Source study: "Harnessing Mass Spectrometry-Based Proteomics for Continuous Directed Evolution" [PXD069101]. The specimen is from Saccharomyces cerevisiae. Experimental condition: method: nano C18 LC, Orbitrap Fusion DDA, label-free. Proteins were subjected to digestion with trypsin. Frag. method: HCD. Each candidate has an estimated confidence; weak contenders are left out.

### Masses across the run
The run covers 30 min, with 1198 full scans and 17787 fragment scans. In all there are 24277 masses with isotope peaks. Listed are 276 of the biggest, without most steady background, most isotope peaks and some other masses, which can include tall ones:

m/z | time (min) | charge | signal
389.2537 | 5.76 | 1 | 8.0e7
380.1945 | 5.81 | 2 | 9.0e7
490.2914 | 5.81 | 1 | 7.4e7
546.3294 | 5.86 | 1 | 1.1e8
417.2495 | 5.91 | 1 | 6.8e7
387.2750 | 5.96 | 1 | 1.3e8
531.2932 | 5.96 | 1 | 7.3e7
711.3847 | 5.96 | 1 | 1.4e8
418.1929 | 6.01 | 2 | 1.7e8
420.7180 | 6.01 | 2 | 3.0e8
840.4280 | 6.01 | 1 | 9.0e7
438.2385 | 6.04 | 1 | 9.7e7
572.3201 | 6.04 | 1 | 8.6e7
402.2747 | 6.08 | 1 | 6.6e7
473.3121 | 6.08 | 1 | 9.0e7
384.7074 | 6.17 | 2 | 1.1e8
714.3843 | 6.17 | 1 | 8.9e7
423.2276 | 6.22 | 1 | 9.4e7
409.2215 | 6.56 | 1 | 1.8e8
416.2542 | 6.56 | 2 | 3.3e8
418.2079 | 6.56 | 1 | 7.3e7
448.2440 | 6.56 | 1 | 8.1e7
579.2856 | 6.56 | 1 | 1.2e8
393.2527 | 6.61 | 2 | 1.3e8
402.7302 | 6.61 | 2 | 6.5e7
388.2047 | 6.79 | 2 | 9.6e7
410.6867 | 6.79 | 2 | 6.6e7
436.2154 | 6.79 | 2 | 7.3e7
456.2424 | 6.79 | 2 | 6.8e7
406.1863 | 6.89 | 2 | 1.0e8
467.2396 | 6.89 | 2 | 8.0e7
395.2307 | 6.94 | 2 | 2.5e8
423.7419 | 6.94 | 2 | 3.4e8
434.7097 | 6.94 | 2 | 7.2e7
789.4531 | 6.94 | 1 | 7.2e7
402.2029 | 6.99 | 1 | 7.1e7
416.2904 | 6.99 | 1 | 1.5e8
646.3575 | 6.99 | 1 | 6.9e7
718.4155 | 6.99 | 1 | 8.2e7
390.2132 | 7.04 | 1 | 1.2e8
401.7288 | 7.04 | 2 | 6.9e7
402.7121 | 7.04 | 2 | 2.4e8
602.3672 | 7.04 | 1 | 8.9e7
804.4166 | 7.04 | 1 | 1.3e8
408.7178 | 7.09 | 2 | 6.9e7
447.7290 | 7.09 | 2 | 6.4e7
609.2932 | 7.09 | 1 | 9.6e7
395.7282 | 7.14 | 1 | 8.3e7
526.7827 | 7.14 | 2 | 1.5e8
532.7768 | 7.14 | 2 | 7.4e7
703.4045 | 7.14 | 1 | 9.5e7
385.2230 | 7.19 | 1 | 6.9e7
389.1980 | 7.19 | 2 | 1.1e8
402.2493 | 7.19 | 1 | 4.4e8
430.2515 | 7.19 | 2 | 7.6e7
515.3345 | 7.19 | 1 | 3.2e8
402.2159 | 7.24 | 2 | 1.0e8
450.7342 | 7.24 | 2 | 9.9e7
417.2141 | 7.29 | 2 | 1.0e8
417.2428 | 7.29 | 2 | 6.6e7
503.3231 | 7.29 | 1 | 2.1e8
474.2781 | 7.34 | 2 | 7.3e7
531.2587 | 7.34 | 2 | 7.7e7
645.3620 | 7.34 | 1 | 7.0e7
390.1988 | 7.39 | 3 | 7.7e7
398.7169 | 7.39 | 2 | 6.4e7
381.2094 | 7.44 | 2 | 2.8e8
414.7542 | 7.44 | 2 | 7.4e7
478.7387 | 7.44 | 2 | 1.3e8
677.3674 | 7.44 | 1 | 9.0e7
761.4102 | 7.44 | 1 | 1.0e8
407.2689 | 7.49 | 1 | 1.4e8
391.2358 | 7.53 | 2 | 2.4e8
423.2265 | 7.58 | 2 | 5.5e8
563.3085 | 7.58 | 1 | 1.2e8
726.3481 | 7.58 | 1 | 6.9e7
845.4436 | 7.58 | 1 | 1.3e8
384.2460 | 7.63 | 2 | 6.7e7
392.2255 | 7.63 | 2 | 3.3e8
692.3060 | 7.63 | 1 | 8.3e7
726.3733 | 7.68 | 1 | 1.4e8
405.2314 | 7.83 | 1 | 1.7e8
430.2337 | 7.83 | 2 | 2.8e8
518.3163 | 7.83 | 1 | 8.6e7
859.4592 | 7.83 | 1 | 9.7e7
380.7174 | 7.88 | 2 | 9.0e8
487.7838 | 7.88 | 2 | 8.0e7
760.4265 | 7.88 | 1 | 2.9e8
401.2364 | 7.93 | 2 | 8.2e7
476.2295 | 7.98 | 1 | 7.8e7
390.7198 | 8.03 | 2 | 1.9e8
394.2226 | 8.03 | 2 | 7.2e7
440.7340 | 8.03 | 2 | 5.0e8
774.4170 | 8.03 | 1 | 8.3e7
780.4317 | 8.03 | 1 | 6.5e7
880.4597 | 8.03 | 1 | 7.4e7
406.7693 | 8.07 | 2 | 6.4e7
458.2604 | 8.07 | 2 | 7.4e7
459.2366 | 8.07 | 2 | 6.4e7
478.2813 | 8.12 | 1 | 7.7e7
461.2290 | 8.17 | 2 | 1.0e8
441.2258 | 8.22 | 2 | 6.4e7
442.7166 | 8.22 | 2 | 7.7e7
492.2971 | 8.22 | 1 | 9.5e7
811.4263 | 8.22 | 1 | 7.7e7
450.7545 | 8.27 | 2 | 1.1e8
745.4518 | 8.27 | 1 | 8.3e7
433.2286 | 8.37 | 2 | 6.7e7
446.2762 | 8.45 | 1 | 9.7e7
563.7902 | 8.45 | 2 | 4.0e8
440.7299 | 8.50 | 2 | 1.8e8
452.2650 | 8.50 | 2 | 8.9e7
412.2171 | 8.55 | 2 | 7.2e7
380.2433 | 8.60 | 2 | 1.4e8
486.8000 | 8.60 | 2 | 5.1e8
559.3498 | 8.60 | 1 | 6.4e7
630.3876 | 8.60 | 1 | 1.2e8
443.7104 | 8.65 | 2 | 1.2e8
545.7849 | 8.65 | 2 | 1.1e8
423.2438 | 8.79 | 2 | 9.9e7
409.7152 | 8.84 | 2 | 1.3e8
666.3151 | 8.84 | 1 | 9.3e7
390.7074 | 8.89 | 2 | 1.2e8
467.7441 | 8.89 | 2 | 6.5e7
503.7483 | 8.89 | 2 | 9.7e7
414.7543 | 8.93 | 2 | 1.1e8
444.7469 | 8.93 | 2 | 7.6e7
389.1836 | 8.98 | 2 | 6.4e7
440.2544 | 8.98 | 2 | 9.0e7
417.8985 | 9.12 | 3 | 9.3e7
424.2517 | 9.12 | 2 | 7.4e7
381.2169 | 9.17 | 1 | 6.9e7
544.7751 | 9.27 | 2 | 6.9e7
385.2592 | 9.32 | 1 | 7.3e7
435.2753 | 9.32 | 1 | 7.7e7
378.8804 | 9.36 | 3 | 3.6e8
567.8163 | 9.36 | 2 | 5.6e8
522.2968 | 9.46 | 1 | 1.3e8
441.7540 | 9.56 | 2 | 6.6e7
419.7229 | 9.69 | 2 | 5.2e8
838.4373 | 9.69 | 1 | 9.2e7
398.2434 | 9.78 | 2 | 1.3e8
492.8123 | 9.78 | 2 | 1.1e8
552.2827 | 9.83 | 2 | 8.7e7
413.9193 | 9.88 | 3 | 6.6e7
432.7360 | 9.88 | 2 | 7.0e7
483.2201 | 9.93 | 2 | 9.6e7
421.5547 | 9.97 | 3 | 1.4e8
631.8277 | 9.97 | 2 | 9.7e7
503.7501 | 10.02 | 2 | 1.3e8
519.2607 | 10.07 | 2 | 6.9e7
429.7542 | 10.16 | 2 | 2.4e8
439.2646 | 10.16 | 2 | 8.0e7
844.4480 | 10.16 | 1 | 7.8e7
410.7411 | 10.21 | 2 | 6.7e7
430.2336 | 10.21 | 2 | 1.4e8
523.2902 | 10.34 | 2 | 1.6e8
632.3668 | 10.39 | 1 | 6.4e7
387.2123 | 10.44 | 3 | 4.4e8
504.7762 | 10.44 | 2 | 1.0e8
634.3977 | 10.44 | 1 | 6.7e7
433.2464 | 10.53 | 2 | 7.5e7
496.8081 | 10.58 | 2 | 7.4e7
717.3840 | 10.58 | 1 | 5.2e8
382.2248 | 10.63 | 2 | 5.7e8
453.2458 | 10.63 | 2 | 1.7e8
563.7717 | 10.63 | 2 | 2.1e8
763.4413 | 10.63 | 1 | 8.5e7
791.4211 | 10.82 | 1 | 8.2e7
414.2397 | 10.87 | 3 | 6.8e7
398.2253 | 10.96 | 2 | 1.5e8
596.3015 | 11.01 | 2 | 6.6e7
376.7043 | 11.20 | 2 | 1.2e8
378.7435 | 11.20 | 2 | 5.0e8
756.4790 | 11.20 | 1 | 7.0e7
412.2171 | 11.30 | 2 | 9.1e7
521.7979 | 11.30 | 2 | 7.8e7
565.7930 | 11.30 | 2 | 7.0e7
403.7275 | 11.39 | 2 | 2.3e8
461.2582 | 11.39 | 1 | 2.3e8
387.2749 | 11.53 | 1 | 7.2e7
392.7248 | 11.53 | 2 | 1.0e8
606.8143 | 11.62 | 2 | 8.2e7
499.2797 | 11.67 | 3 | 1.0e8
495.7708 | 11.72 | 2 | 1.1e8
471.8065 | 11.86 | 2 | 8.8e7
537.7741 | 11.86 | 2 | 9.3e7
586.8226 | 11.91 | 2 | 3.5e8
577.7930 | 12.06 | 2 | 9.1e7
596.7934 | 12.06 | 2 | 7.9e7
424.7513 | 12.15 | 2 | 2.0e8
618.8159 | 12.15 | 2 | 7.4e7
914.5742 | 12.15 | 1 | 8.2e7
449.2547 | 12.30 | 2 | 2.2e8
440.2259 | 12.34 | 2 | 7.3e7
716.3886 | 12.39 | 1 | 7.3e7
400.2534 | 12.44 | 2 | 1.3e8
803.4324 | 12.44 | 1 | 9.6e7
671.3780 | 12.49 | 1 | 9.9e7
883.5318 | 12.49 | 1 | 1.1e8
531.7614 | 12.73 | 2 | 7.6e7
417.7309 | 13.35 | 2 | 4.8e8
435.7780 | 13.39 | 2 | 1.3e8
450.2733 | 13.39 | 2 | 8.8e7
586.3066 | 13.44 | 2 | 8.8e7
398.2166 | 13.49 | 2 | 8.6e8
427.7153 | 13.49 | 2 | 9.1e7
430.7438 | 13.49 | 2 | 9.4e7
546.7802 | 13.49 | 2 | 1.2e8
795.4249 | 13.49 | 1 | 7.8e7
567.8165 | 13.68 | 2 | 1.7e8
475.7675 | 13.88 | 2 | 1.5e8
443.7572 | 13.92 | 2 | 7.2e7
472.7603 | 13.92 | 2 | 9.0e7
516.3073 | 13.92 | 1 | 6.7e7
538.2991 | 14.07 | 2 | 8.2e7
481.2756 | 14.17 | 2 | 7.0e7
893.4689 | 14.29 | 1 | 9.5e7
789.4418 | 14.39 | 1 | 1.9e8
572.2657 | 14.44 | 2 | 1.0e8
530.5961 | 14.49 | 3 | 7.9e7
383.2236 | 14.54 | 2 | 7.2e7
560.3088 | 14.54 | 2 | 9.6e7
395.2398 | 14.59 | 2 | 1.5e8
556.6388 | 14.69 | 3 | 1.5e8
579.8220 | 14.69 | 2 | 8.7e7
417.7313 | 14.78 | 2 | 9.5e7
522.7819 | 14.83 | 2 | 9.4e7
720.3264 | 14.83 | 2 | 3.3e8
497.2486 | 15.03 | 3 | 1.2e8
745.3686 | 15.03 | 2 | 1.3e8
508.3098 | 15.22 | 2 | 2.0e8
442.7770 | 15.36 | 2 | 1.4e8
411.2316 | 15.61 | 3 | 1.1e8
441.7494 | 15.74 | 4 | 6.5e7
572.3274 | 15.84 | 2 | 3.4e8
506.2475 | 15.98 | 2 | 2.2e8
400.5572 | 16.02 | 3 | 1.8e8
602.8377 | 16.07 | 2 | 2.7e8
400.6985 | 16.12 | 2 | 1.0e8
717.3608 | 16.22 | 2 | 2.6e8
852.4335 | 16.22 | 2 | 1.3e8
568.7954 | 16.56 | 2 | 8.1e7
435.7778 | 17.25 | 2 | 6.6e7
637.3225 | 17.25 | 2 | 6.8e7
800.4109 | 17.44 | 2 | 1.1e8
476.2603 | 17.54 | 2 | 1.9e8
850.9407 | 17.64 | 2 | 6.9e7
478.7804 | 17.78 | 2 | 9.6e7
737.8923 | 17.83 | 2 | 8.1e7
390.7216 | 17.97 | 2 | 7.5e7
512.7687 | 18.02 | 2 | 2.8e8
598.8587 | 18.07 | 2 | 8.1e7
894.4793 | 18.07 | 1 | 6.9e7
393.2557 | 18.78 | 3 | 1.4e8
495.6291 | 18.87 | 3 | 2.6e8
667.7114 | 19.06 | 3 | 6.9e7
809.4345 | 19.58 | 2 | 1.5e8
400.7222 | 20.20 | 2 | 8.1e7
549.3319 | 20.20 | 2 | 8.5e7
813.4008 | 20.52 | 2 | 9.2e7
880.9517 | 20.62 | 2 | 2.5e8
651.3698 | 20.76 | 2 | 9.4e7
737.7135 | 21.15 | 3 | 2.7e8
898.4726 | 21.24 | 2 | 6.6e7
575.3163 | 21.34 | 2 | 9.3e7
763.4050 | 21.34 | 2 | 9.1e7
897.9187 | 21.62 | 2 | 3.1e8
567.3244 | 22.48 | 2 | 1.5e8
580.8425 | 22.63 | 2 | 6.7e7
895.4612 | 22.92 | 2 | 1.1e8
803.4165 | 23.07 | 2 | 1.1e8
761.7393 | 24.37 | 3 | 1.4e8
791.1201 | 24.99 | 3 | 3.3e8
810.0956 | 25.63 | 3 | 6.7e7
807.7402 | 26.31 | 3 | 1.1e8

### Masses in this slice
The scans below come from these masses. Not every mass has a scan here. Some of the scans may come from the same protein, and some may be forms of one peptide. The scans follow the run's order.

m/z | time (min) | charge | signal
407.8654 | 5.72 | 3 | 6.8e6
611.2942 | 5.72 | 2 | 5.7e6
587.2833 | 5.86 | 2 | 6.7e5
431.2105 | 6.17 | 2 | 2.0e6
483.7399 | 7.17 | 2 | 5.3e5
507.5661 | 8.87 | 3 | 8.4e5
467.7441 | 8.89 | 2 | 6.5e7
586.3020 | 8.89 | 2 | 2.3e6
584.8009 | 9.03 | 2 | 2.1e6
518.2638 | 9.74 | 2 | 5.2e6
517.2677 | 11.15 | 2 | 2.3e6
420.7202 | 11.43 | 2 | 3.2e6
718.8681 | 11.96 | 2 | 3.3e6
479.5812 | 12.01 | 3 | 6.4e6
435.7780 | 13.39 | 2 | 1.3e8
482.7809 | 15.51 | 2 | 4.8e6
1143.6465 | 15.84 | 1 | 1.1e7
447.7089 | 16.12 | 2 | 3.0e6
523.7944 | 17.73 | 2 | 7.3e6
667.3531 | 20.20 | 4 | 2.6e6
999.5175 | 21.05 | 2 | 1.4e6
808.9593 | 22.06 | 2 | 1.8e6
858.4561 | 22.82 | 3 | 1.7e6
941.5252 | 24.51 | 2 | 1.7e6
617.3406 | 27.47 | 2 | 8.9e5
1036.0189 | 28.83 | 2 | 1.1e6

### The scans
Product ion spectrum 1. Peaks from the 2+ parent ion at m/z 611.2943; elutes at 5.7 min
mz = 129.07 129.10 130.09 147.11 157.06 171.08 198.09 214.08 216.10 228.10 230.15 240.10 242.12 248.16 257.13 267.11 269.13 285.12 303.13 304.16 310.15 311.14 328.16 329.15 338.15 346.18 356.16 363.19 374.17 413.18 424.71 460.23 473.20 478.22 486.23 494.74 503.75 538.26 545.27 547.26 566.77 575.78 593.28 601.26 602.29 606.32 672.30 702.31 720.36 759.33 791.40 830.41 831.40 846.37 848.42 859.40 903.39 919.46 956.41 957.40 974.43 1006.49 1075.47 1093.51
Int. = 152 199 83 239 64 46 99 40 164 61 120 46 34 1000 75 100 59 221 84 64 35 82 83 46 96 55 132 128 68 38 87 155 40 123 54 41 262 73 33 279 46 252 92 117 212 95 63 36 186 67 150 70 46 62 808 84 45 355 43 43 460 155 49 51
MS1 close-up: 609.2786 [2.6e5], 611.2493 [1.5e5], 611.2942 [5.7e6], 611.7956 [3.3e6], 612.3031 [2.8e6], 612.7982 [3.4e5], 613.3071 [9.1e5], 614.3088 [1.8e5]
Fragment annotation:
- y(1) +K, 147.11
- y(2) +T, 248.16
- y(3) +D, 363.19
- y(4) +D, 478.22
- y(5) +K, 606.32
- y(6) +N, 720.36
- y(7) +A, 791.40
- y(8) +G, 848.42
- y(8)²⁺, 424.71
- y(9) +A, 919.46
- y(9)²⁺, 460.23
- y(10) +S, 1006.49
- y(10)²⁺, 503.75
- y(11)²⁺ +S, 547.26
- y(12)²⁺ +G, 575.78
- b(2) +AG, 129.07
- b(3) +S, 216.10
- b(4) +S, 303.13
- b(5) +A, 374.17
- b(10), 859.40
- b(11) +D, 974.43
- b(12) +T, 1075.47
- y(1)-H2O, 129.10
- y(1)-NH3, 130.09
- y(2)-H2O, 230.15
- y(8)-H2O, 830.41
- y(8)-NH3, 831.40
- y(10)-H2O²⁺, 494.74
- y(11)-H2O²⁺, 538.26
- y(12)-H2O²⁺, 566.77
- b(3)-H2O, 198.09
- b(4)-H2O, 285.12
- b(5)-H2O, 356.16
- b(6)-H2O, 413.18
- b(11)-H2O, 956.41
- b(11)-NH3, 957.40
- a(5), 346.18
- parent-H2O²⁺, 602.29
- internal NKDD, 473.20
Best hit: AGSSAGANKDDTK [confident]
Protein: Nascent polypeptide-associated complex subunit beta-1 (EGD1, Q02642)

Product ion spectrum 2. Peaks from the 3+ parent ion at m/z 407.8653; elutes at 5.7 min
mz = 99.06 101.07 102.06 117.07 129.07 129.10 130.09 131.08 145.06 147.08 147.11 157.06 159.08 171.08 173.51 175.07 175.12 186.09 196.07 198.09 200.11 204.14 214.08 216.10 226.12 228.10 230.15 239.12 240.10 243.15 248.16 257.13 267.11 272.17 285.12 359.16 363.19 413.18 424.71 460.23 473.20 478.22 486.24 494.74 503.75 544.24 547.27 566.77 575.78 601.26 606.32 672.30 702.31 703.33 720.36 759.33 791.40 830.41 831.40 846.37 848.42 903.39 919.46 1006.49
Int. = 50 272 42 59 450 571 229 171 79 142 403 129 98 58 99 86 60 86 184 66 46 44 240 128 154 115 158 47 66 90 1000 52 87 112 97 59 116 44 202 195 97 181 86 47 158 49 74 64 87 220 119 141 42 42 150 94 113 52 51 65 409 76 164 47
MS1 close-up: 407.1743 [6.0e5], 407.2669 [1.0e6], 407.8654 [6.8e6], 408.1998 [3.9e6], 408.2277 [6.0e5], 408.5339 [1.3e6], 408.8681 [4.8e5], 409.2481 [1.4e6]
The same neutral mass as scan 1, in a different charge state and at about the same time. The peaks in common include scan 1's y(8), y(8)²⁺, y(9), y(9)²⁺, y(10), y(10)²⁺, y(11)²⁺ and y(12)²⁺.
Fragment annotation:
- y(1) +K, 147.11
- y(2) +T, 248.16
- y(3) +D, 363.19
- y(4) +D, 478.22
- y(5) +K, 606.32
- y(6) +N, 720.36
- y(7) +A, 791.40
- y(8) +G, 848.42
- y(8)²⁺, 424.71
- y(9) +A, 919.46
- y(9)²⁺, 460.23
- y(10) +S, 1006.49
- y(10)²⁺, 503.75
- y(11)²⁺ +S, 547.27
- y(12)²⁺ +G, 575.78
- b(2) +AG, 129.07
- b(3) +S, 216.10
- y(1)-H2O, 129.10
- y(1)-NH3, 130.09
- y(2)-H2O, 230.15
- y(6)-NH3, 703.33
- y(8)-H2O, 830.41
- y(8)-NH3, 831.40
- y(10)-H2O²⁺, 494.74
- y(12)-H2O²⁺, 566.77
- b(3)-H2O, 198.09
- b(4)-H2O, 285.12
- b(6)-H2O, 413.18
- a(2), 101.07
- internal GS-CO, 117.07
- internal SA-CO, 131.08
- internal GS, 145.06
- internal SS-CO, 147.08
- internal SS-H2O, 157.06
- internal SA, 159.08
- internal SS, 175.07
- internal AN, 186.09
- internal AGA, 200.11
- internal NK, 243.15
- internal KDD, 359.16
- internal NKDD, 473.20
Best hit: AGSSAGANKDDTK [confident]
Protein: Nascent polypeptide-associated complex subunit beta-1 (EGD1, Q02642)

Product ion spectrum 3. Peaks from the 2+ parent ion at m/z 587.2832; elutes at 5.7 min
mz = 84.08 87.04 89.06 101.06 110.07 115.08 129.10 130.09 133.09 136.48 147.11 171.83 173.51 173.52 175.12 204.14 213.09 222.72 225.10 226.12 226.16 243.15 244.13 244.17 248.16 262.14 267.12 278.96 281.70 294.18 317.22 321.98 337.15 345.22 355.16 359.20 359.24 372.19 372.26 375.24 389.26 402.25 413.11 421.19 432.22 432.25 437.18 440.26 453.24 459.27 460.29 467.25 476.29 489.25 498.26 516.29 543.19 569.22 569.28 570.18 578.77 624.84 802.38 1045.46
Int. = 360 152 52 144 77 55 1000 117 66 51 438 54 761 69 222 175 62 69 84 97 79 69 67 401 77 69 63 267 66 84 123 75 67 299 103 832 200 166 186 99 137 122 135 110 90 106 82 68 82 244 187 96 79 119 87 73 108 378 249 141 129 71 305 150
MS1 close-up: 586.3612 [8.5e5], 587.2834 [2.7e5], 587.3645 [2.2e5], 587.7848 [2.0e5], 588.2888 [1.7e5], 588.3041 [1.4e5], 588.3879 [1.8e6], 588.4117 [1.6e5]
Fragment annotation:
- y(1) +K, 147.11
- y(2) +G, 204.14
- y(5) +GNN, 489.25
- y(8) +PES, 802.38
- y(10) +NE, 1045.46
- b(2) +KN, 243.15
- b(3) +E, 372.19
- y(1)-H2O, 129.10
- y(1)-NH3, 130.09
- b(2)-NH3, 226.12
- b(3)-NH3, 355.16
- parent-NH3²⁺, 578.77
- imm. K-NH3, 84.08
Best hit: KNEPESGNNGK [confident]
Protein: Protein THO1 (THO1, P40040)

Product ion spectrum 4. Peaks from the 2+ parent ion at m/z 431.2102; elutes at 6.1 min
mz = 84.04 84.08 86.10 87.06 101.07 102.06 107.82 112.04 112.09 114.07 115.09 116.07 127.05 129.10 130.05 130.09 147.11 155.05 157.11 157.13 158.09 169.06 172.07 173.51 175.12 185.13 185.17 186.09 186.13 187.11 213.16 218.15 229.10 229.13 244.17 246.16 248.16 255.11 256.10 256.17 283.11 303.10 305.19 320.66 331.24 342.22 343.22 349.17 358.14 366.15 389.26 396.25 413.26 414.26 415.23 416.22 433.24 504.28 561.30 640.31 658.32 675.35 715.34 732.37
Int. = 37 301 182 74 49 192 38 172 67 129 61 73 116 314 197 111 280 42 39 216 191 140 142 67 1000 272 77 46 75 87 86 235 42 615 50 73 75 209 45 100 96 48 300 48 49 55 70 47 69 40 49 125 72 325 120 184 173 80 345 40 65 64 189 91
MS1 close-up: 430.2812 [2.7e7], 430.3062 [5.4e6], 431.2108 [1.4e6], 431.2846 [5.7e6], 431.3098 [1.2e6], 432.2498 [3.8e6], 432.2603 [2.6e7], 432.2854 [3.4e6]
Fragment annotation:
- y(1) +K, 147.11
- y(2) +T, 248.16
- y(3) +G, 305.19
- y(4) +Q, 433.24
- y(5) +A, 504.28
- y(6) +G, 561.30
- y(7) +N, 675.35
- y(8) +G, 732.37
- b(1) +[Acetyl]-S, 130.05
- b(4) +GNG, 358.14
- y(1)-H2O, 129.10
- y(1)-NH3, 130.09
- y(4)-H2O, 415.23
- y(4)-NH3, 416.22
- y(7)-NH3, 658.32
- y(8)-NH3, 715.34
- b(2)-H2O, 169.06
- b(3)-H2O, 283.11
- a(1), 102.06
- internal GNG, 229.10
- imm. Q-NH3, 84.04
- imm. K-NH3, 84.08
- imm. N, 87.06
- imm. Q, 101.07
Best hit: [Acetyl]-SGNGAQGTK [confident]
Protein: Large ribosomal subunit protein uL14A (RPL23A, P0CX41)

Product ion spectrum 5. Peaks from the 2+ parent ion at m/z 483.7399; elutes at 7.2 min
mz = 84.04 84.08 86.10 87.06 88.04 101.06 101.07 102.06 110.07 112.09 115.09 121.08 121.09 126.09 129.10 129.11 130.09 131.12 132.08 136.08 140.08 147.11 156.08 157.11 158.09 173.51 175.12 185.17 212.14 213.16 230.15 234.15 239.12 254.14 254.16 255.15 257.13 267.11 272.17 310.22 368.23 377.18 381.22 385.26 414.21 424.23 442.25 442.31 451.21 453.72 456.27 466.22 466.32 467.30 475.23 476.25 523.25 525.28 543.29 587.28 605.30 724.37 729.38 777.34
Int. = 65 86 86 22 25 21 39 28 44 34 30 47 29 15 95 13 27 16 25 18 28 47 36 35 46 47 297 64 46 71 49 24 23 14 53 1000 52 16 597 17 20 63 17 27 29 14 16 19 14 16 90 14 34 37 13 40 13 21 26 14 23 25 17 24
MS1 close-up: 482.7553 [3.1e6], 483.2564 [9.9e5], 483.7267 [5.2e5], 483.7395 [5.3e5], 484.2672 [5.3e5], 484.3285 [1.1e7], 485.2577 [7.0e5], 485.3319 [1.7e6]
Fragment annotation:
- y(1) +K, 147.11
- y(2) +S, 234.15
- y(3) +F, 381.22
- y(6) +SQQ, 724.37
- y(1)-H2O, 129.10
- y(1)-NH3, 130.09
- a(1), 87.06
- parent-NH3²⁺, 475.23
- imm. Q-NH3, 84.04
- imm. K-NH3, 84.08
- imm. Q, 101.07
Best hit: NQSQQFSK [fairly confident]
Protein: Ras-related protein RSR1 (RSR1, P13856)

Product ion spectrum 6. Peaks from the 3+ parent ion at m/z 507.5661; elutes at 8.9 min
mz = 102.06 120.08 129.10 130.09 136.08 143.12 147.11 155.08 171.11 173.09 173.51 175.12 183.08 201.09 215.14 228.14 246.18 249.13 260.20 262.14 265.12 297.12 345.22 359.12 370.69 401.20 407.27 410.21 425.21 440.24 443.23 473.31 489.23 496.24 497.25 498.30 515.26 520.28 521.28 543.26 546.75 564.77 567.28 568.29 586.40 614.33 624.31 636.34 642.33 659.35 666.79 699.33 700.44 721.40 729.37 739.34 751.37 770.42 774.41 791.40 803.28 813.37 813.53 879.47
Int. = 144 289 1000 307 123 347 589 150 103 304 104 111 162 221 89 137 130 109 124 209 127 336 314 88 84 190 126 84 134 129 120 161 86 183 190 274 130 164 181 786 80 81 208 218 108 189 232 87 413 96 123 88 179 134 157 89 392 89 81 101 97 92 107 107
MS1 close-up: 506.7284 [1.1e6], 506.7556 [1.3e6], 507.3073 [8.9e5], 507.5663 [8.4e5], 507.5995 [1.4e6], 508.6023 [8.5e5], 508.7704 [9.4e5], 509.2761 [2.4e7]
Fragment annotation:
- y(1) +R, 175.12
- y(6), 791.40
- y(8)²⁺ +GE, 489.23
- y(9)²⁺ +D, 546.75
- b(2) +GL, 171.11
- y(11)-H2O²⁺, 666.79
- a(2), 143.12
- imm. E, 102.06
Best hit: GLEEDGETEEEKR [leaning]
Protein: Eukaryotic translation initiation factor 2 subunit gamma (GCD11, P32481), if the peptide is right

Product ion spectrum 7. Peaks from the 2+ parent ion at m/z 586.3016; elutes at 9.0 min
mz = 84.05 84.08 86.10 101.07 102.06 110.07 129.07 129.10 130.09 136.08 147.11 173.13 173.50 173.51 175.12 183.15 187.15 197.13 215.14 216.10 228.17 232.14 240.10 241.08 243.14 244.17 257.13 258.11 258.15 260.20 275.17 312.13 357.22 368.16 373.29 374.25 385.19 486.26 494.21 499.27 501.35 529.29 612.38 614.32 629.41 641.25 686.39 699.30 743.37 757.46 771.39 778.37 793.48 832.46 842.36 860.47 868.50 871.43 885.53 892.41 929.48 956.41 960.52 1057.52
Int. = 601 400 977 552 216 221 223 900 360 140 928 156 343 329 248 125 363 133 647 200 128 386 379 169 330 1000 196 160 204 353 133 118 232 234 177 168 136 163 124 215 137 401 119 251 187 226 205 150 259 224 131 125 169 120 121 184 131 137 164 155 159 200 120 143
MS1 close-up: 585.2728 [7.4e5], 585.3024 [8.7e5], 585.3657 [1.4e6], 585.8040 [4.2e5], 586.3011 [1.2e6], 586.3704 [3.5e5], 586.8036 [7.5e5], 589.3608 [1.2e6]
Fragment annotation:
- y(1) +K, 147.11
- y(2) +Q, 275.17
- y(3) +V, 374.25
- y(7), 860.47
- y(8)²⁺ +H, 499.27
- b(3) +SSH, 312.13
- b(6) +SNW, 699.30
- y(1)-H2O, 129.10
- y(1)-NH3, 130.09
- y(2)-NH3, 258.15
- y(3)-NH3, 357.22
- imm. Q-NH3, 84.05
- imm. K-NH3, 84.08
- imm. Q, 101.07
- imm. H, 110.07
Best hit: SSHSNWVVQK [confident]
Protein: Aspartokinase (HOM3, P10869)

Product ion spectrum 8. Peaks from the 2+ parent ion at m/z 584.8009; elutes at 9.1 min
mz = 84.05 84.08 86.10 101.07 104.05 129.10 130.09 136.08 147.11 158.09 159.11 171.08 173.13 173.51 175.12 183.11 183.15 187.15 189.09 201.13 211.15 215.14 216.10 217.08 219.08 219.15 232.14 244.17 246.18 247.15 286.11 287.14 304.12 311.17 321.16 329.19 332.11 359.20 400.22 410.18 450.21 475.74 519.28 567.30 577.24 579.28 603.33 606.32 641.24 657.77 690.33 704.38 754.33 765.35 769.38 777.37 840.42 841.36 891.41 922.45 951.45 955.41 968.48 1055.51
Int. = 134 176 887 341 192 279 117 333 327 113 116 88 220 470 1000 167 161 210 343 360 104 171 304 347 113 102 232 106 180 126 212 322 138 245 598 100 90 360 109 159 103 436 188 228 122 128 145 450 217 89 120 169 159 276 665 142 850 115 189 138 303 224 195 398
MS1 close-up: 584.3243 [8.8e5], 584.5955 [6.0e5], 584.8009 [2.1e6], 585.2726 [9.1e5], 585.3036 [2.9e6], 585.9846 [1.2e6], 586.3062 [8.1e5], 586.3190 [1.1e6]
Fragment annotation:
- y(1) +K, 147.11
- y(2) +V, 246.18
- y(5) +SGE, 519.28
- y(6) +S, 606.32
- y(7) +Y, 769.38
- y(8) +A, 840.42
- y(9) +Q, 968.48
- y(10) +S, 1055.51
- b(2) +IS, 201.13
- b(3) +Q, 329.19
- b(4) +A, 400.22
- y(1)-H2O, 129.10
- y(1)-NH3, 130.09
- y(9)-NH3, 951.45
- y(9)-H2O²⁺, 475.74
- b(2)-H2O, 183.11
- b(3)-H2O, 311.17
- a(2), 173.13
- internal SQ, 216.10
- internal SQA, 287.14
- internal SQAY, 450.21
- imm. E-H2O, 84.05
- imm. K-NH3, 84.08
- imm. L/I, 86.10
- imm. Q, 101.07
- imm. Y, 136.08
Best hit: ISQAYSSGEVK [confident]
Protein: Glutathione S-transferase 1 (GTT1, P40582)

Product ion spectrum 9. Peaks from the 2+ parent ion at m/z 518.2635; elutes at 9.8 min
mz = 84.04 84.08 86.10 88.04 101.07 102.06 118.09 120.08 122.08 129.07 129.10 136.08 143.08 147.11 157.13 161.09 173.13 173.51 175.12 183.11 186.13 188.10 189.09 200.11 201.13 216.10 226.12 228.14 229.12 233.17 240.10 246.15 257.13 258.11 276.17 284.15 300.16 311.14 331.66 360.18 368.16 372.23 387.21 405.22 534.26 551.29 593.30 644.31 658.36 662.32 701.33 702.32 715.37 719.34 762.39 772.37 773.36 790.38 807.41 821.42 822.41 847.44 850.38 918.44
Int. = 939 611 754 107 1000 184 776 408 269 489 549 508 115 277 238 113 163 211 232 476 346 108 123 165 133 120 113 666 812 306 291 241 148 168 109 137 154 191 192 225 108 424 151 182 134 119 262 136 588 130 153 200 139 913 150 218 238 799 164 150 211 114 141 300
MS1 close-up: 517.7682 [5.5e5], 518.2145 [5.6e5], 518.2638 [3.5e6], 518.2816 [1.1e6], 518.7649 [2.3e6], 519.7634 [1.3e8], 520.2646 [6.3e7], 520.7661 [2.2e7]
Fragment annotation:
- y(1) +V, 118.09
- y(2) +Q, 246.15
- b(2) +KF, 276.17
- b(3) +E, 405.22
- b(4) +E, 534.26
- b(5) +Q, 662.32
- b(5)²⁺, 331.66
- b(6) +G, 719.34
- b(6)²⁺, 360.18
- b(7) +A, 790.38
- b(8) +Q, 918.44
- y(2)-H2O, 228.14
- y(2)-NH3, 229.12
- y(3)-NH3, 300.16
- b(3)-H2O, 387.21
- b(5)-H2O, 644.31
- b(6)-H2O, 701.33
- b(6)-NH3, 702.32
- b(7)-H2O, 772.37
- b(7)-NH3, 773.36
- a(7), 762.39
- internal QGA, 257.13
- imm. E-H2O, 84.04
- imm. K-NH3, 84.08
- imm. Q, 101.07
- imm. E, 102.06
- imm. F, 120.08
Best hit: KFEEQGAQV [confident]
Protein: Peroxiredoxin TSA1 (TSA1, P34760)

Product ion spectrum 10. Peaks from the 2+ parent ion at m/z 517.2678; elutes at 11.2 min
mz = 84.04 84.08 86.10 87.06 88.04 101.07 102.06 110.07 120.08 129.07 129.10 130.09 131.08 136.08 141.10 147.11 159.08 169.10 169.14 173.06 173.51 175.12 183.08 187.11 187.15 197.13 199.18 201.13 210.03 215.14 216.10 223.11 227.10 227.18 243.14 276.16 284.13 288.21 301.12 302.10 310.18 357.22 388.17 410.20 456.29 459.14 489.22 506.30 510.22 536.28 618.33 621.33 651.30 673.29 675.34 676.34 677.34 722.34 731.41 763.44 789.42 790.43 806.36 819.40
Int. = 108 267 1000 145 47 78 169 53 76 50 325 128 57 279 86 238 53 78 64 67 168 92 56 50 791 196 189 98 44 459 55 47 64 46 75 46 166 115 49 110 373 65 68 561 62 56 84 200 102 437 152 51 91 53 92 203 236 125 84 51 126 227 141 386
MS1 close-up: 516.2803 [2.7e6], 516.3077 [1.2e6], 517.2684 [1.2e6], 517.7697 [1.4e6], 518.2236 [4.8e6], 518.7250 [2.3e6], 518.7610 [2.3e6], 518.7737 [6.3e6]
Fragment annotation:
- y(1) +K, 147.11
- y(2) +Y, 310.18
- y(4) +PE, 536.28
- y(5) +D, 651.30
- y(6) +A, 722.34
- y(7) +P, 819.40
- y(7)²⁺, 410.20
- b(2) +TL, 215.14
- y(1)-H2O, 129.10
- y(1)-NH3, 130.09
- b(2)-H2O, 197.13
- a(2), 187.15
- internal PA-CO, 141.10
- internal PA, 169.10
- internal PE, 227.10
- internal PAD, 284.13
- internal PADPE, 510.22
- internal PADPEY, 673.29
- imm. E-H2O, 84.04
- imm. K-NH3, 84.08
- imm. L/I, 86.10
- imm. D, 88.04
- imm. E, 102.06
- imm. Y, 136.08
Best hit: TLPADPEYK [confident]
Protein: Uncharacterized protein YNL134C (YNL134C, P53912)

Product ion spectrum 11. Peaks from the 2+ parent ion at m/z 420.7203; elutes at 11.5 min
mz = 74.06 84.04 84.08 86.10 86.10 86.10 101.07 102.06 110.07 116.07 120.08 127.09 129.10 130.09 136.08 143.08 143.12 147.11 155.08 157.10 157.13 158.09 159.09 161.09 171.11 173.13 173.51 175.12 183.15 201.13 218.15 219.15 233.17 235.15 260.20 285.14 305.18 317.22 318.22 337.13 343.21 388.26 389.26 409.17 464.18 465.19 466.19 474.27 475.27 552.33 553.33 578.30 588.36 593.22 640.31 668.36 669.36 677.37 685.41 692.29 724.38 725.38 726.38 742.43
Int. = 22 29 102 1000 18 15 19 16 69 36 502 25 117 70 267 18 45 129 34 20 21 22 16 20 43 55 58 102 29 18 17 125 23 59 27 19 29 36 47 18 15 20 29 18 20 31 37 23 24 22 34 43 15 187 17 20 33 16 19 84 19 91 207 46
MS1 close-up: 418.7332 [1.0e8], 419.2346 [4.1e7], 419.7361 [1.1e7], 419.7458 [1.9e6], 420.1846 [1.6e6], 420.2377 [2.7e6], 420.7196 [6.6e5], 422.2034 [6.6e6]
Fragment annotation:
- y(1) +K, 147.11
- y(2) +A, 218.15
- y(3) +S, 305.18
- y(5) +SW, 578.30
- y(6) +V, 677.37
- y(1)-H2O, 129.10
- y(1)-NH3, 130.09
- y(2)-NH3, 201.13
- a(2), 235.15
- imm. K-NH3, 84.08
- imm. Y, 136.08
- imm. W, 159.09
Best hit: YVSWSAK [confident]
Protein: Prolyl 3,4-dihydroxylase TPA1 (TPA1, P40032)

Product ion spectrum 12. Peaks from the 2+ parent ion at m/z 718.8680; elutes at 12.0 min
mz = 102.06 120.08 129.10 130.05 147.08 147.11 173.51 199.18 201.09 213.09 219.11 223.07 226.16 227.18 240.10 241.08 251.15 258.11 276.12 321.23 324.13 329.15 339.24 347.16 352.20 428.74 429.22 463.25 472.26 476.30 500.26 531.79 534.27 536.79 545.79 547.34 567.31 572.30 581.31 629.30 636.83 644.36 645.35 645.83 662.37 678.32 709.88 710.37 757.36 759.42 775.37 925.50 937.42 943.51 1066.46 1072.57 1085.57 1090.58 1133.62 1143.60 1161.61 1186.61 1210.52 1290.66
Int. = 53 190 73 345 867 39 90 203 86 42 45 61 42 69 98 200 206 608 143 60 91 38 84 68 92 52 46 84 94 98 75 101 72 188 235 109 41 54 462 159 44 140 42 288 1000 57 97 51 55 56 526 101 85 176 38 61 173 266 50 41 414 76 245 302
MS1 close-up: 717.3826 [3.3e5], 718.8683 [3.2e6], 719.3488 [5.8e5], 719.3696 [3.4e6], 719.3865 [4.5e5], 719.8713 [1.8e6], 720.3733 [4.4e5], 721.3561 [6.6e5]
Fragment annotation:
- y(1) +Q, 147.08
- y(2) +E, 276.12
- y(3) +A, 347.16
- y(6) +PSF, 678.32
- y(7) +P, 775.37
- b(2) +KP, 226.16
- b(3) +I, 339.24
- b(4) +H, 476.30
- b(5) +A, 547.34
- b(6) +D, 662.37
- b(7) +P, 759.42
- b(8)²⁺ +P, 428.74
- b(9) +S, 943.51
- b(9)²⁺, 472.26
- b(10) +F, 1090.58
- b(10)²⁺, 545.79
- b(11) +A, 1161.61
- b(11)²⁺, 581.31
- b(12) +E, 1290.66
- b(12)²⁺, 645.83
- y(1)-NH3, 130.05
- y(2)-H2O, 258.11
- y(3)-H2O, 329.15
- y(7)-H2O, 757.36
- b(3)-H2O, 321.23
- b(6)-H2O, 644.36
- b(9)-H2O, 925.50
- b(9)-H2O²⁺, 463.25
- b(10)-H2O, 1072.57
- b(10)-H2O²⁺, 536.79
- b(11)-H2O, 1143.60
- b(11)-H2O²⁺, 572.30
- b(12)-H2O²⁺, 636.83
- a(11), 1133.62
- internal AE, 201.09
- internal DP, 213.09
- internal FA, 219.11
- internal IH, 251.15
- internal HAD, 324.13
- internal PPSF, 429.22
- internal PPSFA, 500.26
- internal PIHAD, 534.27
- internal PPSFAE, 629.30
- imm. E, 102.06
- imm. F, 120.08
Best hit: KPIHADPPSFAEQ [confident]
Protein: ATP synthase subunit beta, mitochondrial (ATP2, P00830)

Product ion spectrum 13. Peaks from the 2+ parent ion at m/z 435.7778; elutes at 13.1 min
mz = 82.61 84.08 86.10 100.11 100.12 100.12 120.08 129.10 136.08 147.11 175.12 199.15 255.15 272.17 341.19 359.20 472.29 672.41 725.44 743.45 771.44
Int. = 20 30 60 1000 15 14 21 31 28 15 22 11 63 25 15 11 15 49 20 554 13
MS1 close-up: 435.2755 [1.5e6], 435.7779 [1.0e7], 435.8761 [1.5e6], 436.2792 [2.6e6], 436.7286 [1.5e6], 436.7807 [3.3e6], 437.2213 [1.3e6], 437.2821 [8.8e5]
Fragment annotation:
- y(1) +R, 175.12
- y(4) +SPL, 472.29
- imm. L/I, 86.10
Best hit: VSVLSPLR [tentative]
Protein: Histone chaperone RTT106 (RTT106, P40161), if the peptide is right

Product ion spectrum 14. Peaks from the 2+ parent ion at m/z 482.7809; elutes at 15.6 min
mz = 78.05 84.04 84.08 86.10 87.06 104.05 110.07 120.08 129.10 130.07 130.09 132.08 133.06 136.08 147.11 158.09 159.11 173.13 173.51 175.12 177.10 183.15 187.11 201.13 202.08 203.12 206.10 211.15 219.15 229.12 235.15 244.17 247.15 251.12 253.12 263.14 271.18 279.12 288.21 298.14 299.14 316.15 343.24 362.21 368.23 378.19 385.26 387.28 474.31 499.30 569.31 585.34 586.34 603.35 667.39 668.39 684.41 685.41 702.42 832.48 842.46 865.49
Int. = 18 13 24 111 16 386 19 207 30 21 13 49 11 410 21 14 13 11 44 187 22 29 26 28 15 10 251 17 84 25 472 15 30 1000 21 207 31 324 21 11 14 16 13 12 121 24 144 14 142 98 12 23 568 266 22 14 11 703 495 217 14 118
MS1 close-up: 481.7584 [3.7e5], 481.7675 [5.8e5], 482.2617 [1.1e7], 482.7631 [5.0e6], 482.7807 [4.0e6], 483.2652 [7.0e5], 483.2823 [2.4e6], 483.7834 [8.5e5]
Fragment annotation:
- y(1) +R, 175.12
- y(2) +L, 288.21
- y(3) +V, 387.28
- y(4) +S, 474.31
- y(5) +E, 603.35
- y(6) +V, 702.42
- y(7) +Y, 865.49
- b(2) +VY, 263.14
- b(3) +V, 362.21
- y(1)-NH3, 158.09
- y(2)-NH3, 271.18
- y(5)-H2O, 585.34
- y(6)-H2O, 684.41
- a(2), 235.15
- internal VES-H2O, 298.14
- internal VES, 316.15
- imm. E-H2O, 84.04
- imm. L/I, 86.10
- imm. Y, 136.08
Best hit: VYVESVLR [confident]
Protein: V-type proton ATPase subunit C (VMA5, P31412)

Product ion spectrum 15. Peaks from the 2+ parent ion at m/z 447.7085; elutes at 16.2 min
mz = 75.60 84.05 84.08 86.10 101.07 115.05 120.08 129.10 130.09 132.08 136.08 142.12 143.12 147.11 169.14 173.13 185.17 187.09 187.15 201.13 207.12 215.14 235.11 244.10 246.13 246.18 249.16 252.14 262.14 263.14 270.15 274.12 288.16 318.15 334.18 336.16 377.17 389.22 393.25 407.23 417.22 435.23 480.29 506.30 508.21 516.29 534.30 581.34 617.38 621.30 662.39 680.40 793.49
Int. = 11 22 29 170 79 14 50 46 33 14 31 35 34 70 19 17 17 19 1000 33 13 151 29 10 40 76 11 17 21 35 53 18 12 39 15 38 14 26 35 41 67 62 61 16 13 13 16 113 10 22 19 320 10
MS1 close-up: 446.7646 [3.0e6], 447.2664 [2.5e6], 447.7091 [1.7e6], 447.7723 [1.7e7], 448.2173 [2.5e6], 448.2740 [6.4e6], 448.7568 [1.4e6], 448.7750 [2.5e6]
Fragment annotation:
- y(1) +K, 147.11
- y(2) +D, 262.14
- y(3) +D, 377.17
- y(4) +M, 508.21
- y(5) +L, 621.30
- b(2) +SW, 274.12
- y(1)-H2O, 129.10
- y(1)-NH3, 130.09
- a(2), 246.13
- imm. K-NH3, 84.08
- imm. L/I, 86.10
Best hit: SWLMDDK [fairly confident]
Protein: Eukaryotic translation initiation factor 3 subunit B (PRT1, P06103)

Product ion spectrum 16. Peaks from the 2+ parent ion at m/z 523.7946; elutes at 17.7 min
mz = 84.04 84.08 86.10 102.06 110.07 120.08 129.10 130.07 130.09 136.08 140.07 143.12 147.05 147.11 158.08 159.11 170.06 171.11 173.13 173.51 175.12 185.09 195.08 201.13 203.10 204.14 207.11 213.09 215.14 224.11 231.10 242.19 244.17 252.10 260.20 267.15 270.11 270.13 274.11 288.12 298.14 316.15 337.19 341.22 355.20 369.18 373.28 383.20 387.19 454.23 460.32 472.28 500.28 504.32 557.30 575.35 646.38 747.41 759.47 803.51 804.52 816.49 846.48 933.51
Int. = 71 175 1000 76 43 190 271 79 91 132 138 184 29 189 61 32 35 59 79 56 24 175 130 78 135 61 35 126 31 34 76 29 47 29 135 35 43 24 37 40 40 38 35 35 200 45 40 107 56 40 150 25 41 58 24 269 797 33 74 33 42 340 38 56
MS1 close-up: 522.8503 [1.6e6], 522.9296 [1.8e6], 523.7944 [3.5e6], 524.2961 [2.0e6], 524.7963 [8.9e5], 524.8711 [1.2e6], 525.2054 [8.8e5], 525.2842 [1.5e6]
Fragment annotation:
- y(1) +K, 147.11
- y(2) +L, 260.20
- y(3) +L, 373.28
- y(4) +S, 460.32
- y(5) +D, 575.35
- y(6) +A, 646.38
- y(7) +L, 759.47
- y(8) +G, 816.49
- b(2) +ET, 231.10
- b(3) +G, 288.12
- y(1)-H2O, 129.10
- y(1)-NH3, 130.09
- y(2)-H2O, 242.19
- b(2)-H2O, 213.09
- b(3)-H2O, 270.11
- b(4)-H2O, 383.20
- b(5)-H2O, 454.23
- a(1), 102.06
- a(2), 203.10
- internal GL-CO, 143.12
- internal GL, 171.11
- internal SL-CO, 173.13
- internal SL, 201.13
- internal ADS, 274.11
- internal DSL-H2O, 298.14
- internal DSL, 316.15
- internal LADS, 387.19
- imm. E-H2O, 84.04
- imm. K-NH3, 84.08
- imm. L/I, 86.10
Best hit: ETGLADSLLK [confident]
Protein: Gamma-glutamyl phosphate reductase (PRO2, P54885)

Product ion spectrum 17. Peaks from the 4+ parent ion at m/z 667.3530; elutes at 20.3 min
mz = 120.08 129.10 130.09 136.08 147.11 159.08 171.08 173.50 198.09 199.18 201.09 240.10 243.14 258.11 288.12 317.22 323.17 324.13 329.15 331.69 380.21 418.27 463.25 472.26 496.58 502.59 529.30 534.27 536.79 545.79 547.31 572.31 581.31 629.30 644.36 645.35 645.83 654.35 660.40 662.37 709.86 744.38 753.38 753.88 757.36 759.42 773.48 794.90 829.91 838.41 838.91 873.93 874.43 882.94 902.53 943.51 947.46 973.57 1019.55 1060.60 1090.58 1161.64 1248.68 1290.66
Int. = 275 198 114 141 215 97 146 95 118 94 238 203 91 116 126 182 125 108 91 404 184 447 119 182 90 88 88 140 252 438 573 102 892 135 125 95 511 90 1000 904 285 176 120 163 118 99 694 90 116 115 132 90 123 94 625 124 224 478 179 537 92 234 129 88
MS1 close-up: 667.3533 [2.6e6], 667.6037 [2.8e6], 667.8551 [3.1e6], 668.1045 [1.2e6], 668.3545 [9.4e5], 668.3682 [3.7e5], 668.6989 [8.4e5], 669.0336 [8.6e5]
Compared with scan 12, the neutral mass is about 1229.66 Da heavier. Shared peaks include that scan's b(7), b(9), b(9)²⁺, b(10), b(10)²⁺, b(11)²⁺, b(12) and b(12)²⁺.
Fragment annotation:
- y(1) +K, 147.11
- y(3) +GI, 317.22
- y(4) +T, 418.27
- y(5) +E, 547.31
- y(6) +L, 660.40
- y(7) +I, 773.48
- y(8) +E, 902.53
- y(9) +A, 973.57
- y(10) +S, 1060.60
- y(11) +T, 1161.64
- y(12) +S, 1248.68
- b(6), 662.37
- b(6)²⁺, 331.69
- b(7) +P, 759.42
- b(7)²⁺, 380.21
- b(9) +PS, 943.51
- b(9)²⁺, 472.26
- b(10) +F, 1090.58
- b(10)²⁺, 545.79
- b(11)²⁺ +A, 581.31
- b(12) +E, 1290.66
- b(12)²⁺, 645.83
- b(13)²⁺ +Q, 709.86
- b(14)²⁺ +S, 753.38
- b(14)³⁺, 502.59
- b(17)²⁺ +TSA, 882.94
- b(18)²⁺ +E, 947.46
- y(1)-H2O, 129.10
- y(1)-NH3, 130.09
- y(5)-H2O, 529.30
- b(6)-H2O, 644.36
- b(6)-NH3, 645.35
- b(6)-NH3²⁺, 323.17
- b(9)-H2O²⁺, 463.25
- b(10)-H2O²⁺, 536.79
- b(11)-H2O²⁺, 572.31
- b(14)-H2O²⁺, 744.38
- b(15)-H2O²⁺, 794.90
- b(16)-H2O²⁺, 838.41
- b(16)-NH3²⁺, 838.91
- b(17)-H2O²⁺, 873.93
- b(17)-NH3²⁺, 874.43
- internal SA, 159.08
- internal AE, 201.09
- internal EQ-H2O, 240.10
- internal EI, 243.14
- internal EQ, 258.11
- internal SAE, 288.12
- internal HAD, 324.13
- internal AEQ, 329.15
- internal PIHAD, 534.27
- internal PPSFAE, 629.30
- imm. F, 120.08
- b(14)²⁺ isotope, 753.88
Best hit: KPIHADPPSFAEQSTSAEILETGIK [confident]
Protein: ATP synthase subunit beta, mitochondrial (ATP2, P00830)

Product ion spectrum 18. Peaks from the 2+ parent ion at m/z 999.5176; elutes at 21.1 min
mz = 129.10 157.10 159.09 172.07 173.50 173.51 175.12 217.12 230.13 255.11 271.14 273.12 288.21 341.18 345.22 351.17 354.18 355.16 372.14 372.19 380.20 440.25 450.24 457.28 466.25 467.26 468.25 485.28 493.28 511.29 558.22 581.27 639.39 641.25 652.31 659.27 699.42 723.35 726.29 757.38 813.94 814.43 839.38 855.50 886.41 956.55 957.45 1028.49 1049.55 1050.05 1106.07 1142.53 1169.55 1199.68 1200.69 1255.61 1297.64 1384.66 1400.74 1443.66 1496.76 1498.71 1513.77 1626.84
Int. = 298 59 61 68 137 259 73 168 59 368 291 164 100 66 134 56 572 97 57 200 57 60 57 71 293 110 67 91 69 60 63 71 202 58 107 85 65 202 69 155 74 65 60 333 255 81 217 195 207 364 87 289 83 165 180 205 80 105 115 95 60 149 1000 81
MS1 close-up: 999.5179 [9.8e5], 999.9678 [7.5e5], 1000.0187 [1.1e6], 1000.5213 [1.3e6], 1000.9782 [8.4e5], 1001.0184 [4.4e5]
Fragment annotation:
- y(2) +PT, 217.12
- y(3) +K, 345.22
- y(9), 855.50
- y(10) +T, 956.55
- y(14), 1513.77
- y(14)²⁺, 757.38
- y(15) +L, 1626.84
- b(2) +NG, 172.07
- b(3) +T, 273.12
- b(4) +V, 372.19
- b(5) +L, 485.28
- b(3)-H2O, 255.11
- b(4)-H2O, 354.18
- b(4)-NH3, 355.16
- b(5)-H2O, 467.26
- b(5)-NH3, 468.25
- b(8)-NH3, 839.38
- a(5), 457.28
- internal PC[Carbamidomethyl]N, 372.14
- internal PGAATI, 511.29
- internal PC[Carbamidomethyl]NW, 558.22
- internal PC[Carbamidomethyl]NWT, 659.27
- imm. W, 159.09
Best hit: NGTVLPC[Carbamidomethyl]NWTPGAATIKPT [fairly confident]
Protein: Peroxiredoxin TSA1 (TSA1, P34760)

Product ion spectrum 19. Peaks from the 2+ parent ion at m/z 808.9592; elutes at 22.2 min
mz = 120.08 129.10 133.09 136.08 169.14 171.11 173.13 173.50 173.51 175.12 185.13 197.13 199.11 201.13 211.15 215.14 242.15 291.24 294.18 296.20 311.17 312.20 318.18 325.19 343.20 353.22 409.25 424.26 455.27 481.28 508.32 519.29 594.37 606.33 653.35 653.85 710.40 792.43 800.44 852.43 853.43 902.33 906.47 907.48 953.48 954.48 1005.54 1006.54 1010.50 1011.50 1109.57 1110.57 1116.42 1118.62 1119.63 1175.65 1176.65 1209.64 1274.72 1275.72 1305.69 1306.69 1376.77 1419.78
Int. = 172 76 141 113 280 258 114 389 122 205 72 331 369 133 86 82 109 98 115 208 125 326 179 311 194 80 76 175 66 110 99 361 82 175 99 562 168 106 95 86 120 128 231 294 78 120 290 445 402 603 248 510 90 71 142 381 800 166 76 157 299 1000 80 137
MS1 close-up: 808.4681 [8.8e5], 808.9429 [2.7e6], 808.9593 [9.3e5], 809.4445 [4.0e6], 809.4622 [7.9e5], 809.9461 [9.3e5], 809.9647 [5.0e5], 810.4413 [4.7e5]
Fragment annotation:
- y(1) +R, 175.12
- y(6), 606.33
- y(8) +SV, 792.43
- y(9) +N, 906.47
- y(10) +V, 1005.54
- y(11) +I, 1118.62
- y(12) +G, 1175.65
- y(13) +V, 1274.72
- b(3) +GAL, 242.15
- b(4) +T, 343.20
- b(4)-H2O, 325.19
- b(5)-H2O, 424.26
- b(6)-H2O, 481.28
- b(7)-H2O, 594.37
- parent-NH3²⁺, 800.44
Best hit: GALTVGIVNSVGSSISR [confident]
Protein: Glutamine--fructose-6-phosphate aminotransferase [isomerizing] (GFA1, P14742)

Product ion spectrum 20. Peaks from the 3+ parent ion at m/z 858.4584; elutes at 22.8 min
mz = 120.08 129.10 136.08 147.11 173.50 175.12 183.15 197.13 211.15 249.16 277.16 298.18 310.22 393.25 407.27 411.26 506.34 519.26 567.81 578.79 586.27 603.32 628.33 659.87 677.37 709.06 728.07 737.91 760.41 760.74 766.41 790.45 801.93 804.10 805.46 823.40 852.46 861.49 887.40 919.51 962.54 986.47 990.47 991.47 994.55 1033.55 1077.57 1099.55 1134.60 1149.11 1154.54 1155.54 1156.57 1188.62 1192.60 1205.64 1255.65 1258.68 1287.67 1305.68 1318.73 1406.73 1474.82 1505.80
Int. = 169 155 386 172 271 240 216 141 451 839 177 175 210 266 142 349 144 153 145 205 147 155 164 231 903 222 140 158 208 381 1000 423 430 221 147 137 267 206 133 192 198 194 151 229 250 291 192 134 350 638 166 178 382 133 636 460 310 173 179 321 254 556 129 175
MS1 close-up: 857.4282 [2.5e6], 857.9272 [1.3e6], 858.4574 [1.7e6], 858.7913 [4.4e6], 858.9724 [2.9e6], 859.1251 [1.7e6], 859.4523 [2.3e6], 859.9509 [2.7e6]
Fragment annotation: no ion series assigned
Best hit: no confident match

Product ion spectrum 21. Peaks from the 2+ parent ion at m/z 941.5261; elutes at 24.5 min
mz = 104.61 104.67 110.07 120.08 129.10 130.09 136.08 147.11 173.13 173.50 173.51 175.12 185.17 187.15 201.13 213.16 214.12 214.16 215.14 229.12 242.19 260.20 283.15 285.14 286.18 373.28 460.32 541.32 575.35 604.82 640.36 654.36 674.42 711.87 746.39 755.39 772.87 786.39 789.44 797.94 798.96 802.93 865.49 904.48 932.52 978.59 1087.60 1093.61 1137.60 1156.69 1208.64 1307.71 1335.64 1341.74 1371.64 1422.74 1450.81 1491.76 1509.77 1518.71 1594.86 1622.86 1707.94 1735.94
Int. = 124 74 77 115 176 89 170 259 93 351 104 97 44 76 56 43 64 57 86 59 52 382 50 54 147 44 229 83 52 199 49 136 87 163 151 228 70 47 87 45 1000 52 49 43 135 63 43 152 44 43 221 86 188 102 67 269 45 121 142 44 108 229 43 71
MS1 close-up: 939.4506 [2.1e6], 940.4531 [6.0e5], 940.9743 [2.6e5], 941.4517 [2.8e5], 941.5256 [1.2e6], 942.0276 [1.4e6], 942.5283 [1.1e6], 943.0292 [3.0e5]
Fragment annotation:
- y(1) +K, 147.11
- y(2) +I, 260.20
- y(3) +I, 373.28
- y(4) +S, 460.32
- y(5) +D, 575.35
- y(6) +V, 674.42
- y(7) +D, 789.44
- y(8) +D, 904.48
- y(12), 1341.74
- y(14)²⁺ +VR, 798.96
- b(5), 541.32
- b(8) +PLN, 865.49
- b(9) +I, 978.59
- b(10) +D, 1093.61
- b(11) +D, 1208.64
- b(11)²⁺, 604.82
- b(12) +V, 1307.71
- b(12)²⁺, 654.36
- b(13) +D, 1422.74
- b(13)²⁺, 711.87
- b(14) +S, 1509.77
- b(14)²⁺, 755.39
- b(15) +I, 1622.86
- b(16) +I, 1735.94
- y(1)-H2O, 129.10
- y(1)-NH3, 130.09
- y(2)-H2O, 242.19
- b(14)-H2O, 1491.76
- b(14)-H2O²⁺, 746.39
- b(15)-H2O²⁺, 802.93
- a(15), 1594.86
- a(16), 1707.94
- parent-H2O²⁺, 932.52
- internal SI-CO, 173.13
- internal SI, 201.13
- internal ID, 229.12
Best hit: LGDVRPLNIDDVDSIIK [confident]
Protein: Homocitrate synthase, mitochondrial (LYS21, Q12122)

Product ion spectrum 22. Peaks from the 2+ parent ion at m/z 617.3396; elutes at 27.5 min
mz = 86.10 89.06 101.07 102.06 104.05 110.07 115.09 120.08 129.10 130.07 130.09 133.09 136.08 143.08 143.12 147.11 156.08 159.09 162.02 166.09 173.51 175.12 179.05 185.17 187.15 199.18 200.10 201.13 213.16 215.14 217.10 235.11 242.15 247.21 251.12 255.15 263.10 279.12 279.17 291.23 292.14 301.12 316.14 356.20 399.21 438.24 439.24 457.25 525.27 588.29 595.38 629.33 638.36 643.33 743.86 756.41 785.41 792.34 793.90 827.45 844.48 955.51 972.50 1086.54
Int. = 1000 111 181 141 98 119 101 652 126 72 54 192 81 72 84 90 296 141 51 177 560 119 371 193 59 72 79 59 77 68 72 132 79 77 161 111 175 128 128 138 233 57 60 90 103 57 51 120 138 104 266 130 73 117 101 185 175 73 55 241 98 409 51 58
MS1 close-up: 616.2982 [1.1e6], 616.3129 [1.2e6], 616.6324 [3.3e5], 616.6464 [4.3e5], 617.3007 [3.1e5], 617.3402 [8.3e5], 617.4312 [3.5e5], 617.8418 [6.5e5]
Fragment annotation:
- y(1) +F, 166.09
- y(2) +I, 279.17
- b(2) +TL, 215.14
- b(4) +SH, 439.24
- b(6) +GF, 643.33
- b(7) +L, 756.41
- b(8) +A, 827.45
- b(9) +Q, 955.51
- a(2), 187.15
- imm. L/I, 86.10
- imm. Q, 101.07
- imm. H, 110.07
- imm. F, 120.08
Best hit: TLSHGFLAQIF [confident]
Protein: Aspartokinase (HOM3, P10869)

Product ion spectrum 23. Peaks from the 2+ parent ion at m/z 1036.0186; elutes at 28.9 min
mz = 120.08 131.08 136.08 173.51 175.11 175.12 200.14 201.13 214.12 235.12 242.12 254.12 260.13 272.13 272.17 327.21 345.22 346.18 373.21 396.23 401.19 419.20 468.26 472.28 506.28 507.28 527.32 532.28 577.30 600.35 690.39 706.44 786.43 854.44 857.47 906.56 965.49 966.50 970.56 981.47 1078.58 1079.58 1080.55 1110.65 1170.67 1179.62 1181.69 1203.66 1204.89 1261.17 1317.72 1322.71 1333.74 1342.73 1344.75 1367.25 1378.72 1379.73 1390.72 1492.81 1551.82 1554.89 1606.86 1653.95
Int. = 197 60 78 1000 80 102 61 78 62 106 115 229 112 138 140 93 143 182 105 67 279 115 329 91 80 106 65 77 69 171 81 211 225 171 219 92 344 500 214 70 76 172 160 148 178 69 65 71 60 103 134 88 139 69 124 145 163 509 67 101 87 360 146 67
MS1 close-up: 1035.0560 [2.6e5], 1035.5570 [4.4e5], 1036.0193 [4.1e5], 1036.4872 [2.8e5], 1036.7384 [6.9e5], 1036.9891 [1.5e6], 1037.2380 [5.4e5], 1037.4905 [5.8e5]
Fragment annotation:
- y(1) +R, 175.12
- y(2) +P, 272.17
- y(5) +TNI, 600.35
- y(6) +W, 786.43
- y(7) +A, 857.47
- y(8) +L, 970.56
- y(10) +SL, 1170.67
- y(11) +Y, 1333.74
- imm. F, 120.08
- imm. Y, 136.08
Best hit: FASTDSEYSLLAWTNIPR [leaning]; FASTDSEYSLLAWTNLPR [doubtful]
The sequence fits with Ile and with Leu.
Protein: Peroxiredoxin TSA1 (TSA1, P34760) (or a close relative)

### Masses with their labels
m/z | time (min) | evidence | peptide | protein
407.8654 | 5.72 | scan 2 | AGSSAGANKDDTK | EGD1
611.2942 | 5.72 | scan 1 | AGSSAGANKDDTK | EGD1
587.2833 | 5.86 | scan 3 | KNEPESGNNGK | THO1
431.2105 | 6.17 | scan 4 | [Acetyl]-SGNGAQGTK | RPL23A
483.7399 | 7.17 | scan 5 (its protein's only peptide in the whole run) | NQSQQFSK | RSR1 (rests on one peptide)
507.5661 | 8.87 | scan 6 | GLEEDGETEEEKR (uncertain) | GCD11, if the peptide is right
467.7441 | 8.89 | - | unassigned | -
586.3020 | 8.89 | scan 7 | SSHSNWVVQK | HOM3
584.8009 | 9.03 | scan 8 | ISQAYSSGEVK | GTT1
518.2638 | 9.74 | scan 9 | KFEEQGAQV | TSA1
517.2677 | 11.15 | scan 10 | TLPADPEYK | YNL134C
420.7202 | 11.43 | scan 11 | YVSWSAK | TPA1
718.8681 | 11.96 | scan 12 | KPIHADPPSFAEQ | ATP2
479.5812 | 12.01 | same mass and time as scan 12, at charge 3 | KPIHADPPSFAEQ | ATP2
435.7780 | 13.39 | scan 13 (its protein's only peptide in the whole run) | VSVLSPLR (only a guess) | RTT106, if the peptide is right (rests on one peptide)
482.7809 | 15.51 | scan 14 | VYVESVLR | VMA5
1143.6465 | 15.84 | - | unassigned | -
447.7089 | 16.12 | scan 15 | SWLMDDK | PRT1
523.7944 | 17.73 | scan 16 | ETGLADSLLK | PRO2
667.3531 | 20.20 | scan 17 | KPIHADPPSFAEQSTSAEILETGIK | ATP2
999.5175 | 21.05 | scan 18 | NGTVLPC[Carbamidomethyl]NWTPGAATIKPT | TSA1
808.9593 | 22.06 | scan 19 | GALTVGIVNSVGSSISR | GFA1
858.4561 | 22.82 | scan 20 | unassigned | -
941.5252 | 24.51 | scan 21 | LGDVRPLNIDDVDSIIK | LYS21
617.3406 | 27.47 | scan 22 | TLSHGFLAQIF | HOM3
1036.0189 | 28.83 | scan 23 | FASTDSEYSLLAWTNIPR (I or L uncertain) | TSA1 (or a close relative)

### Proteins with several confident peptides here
- Scans 7 and 22: 2 peptides of Aspartokinase (HOM3, P10869). These scans cover residues 9-18 and 373-383 of its 527 residues.
- Scans 9, 18 and 23: 3 peptides of Peroxiredoxin TSA1 (TSA1, P34760). These scans cover residues 61-69, 71-88 and 165-183 of its 196 residues. 1 of the peptides could also come from a close relative.
- Scans 12 and 17: 2 peptides of ATP synthase subunit beta, mitochondrial (ATP2, P00830). These scans cover residues 148-172 of its 511 residues.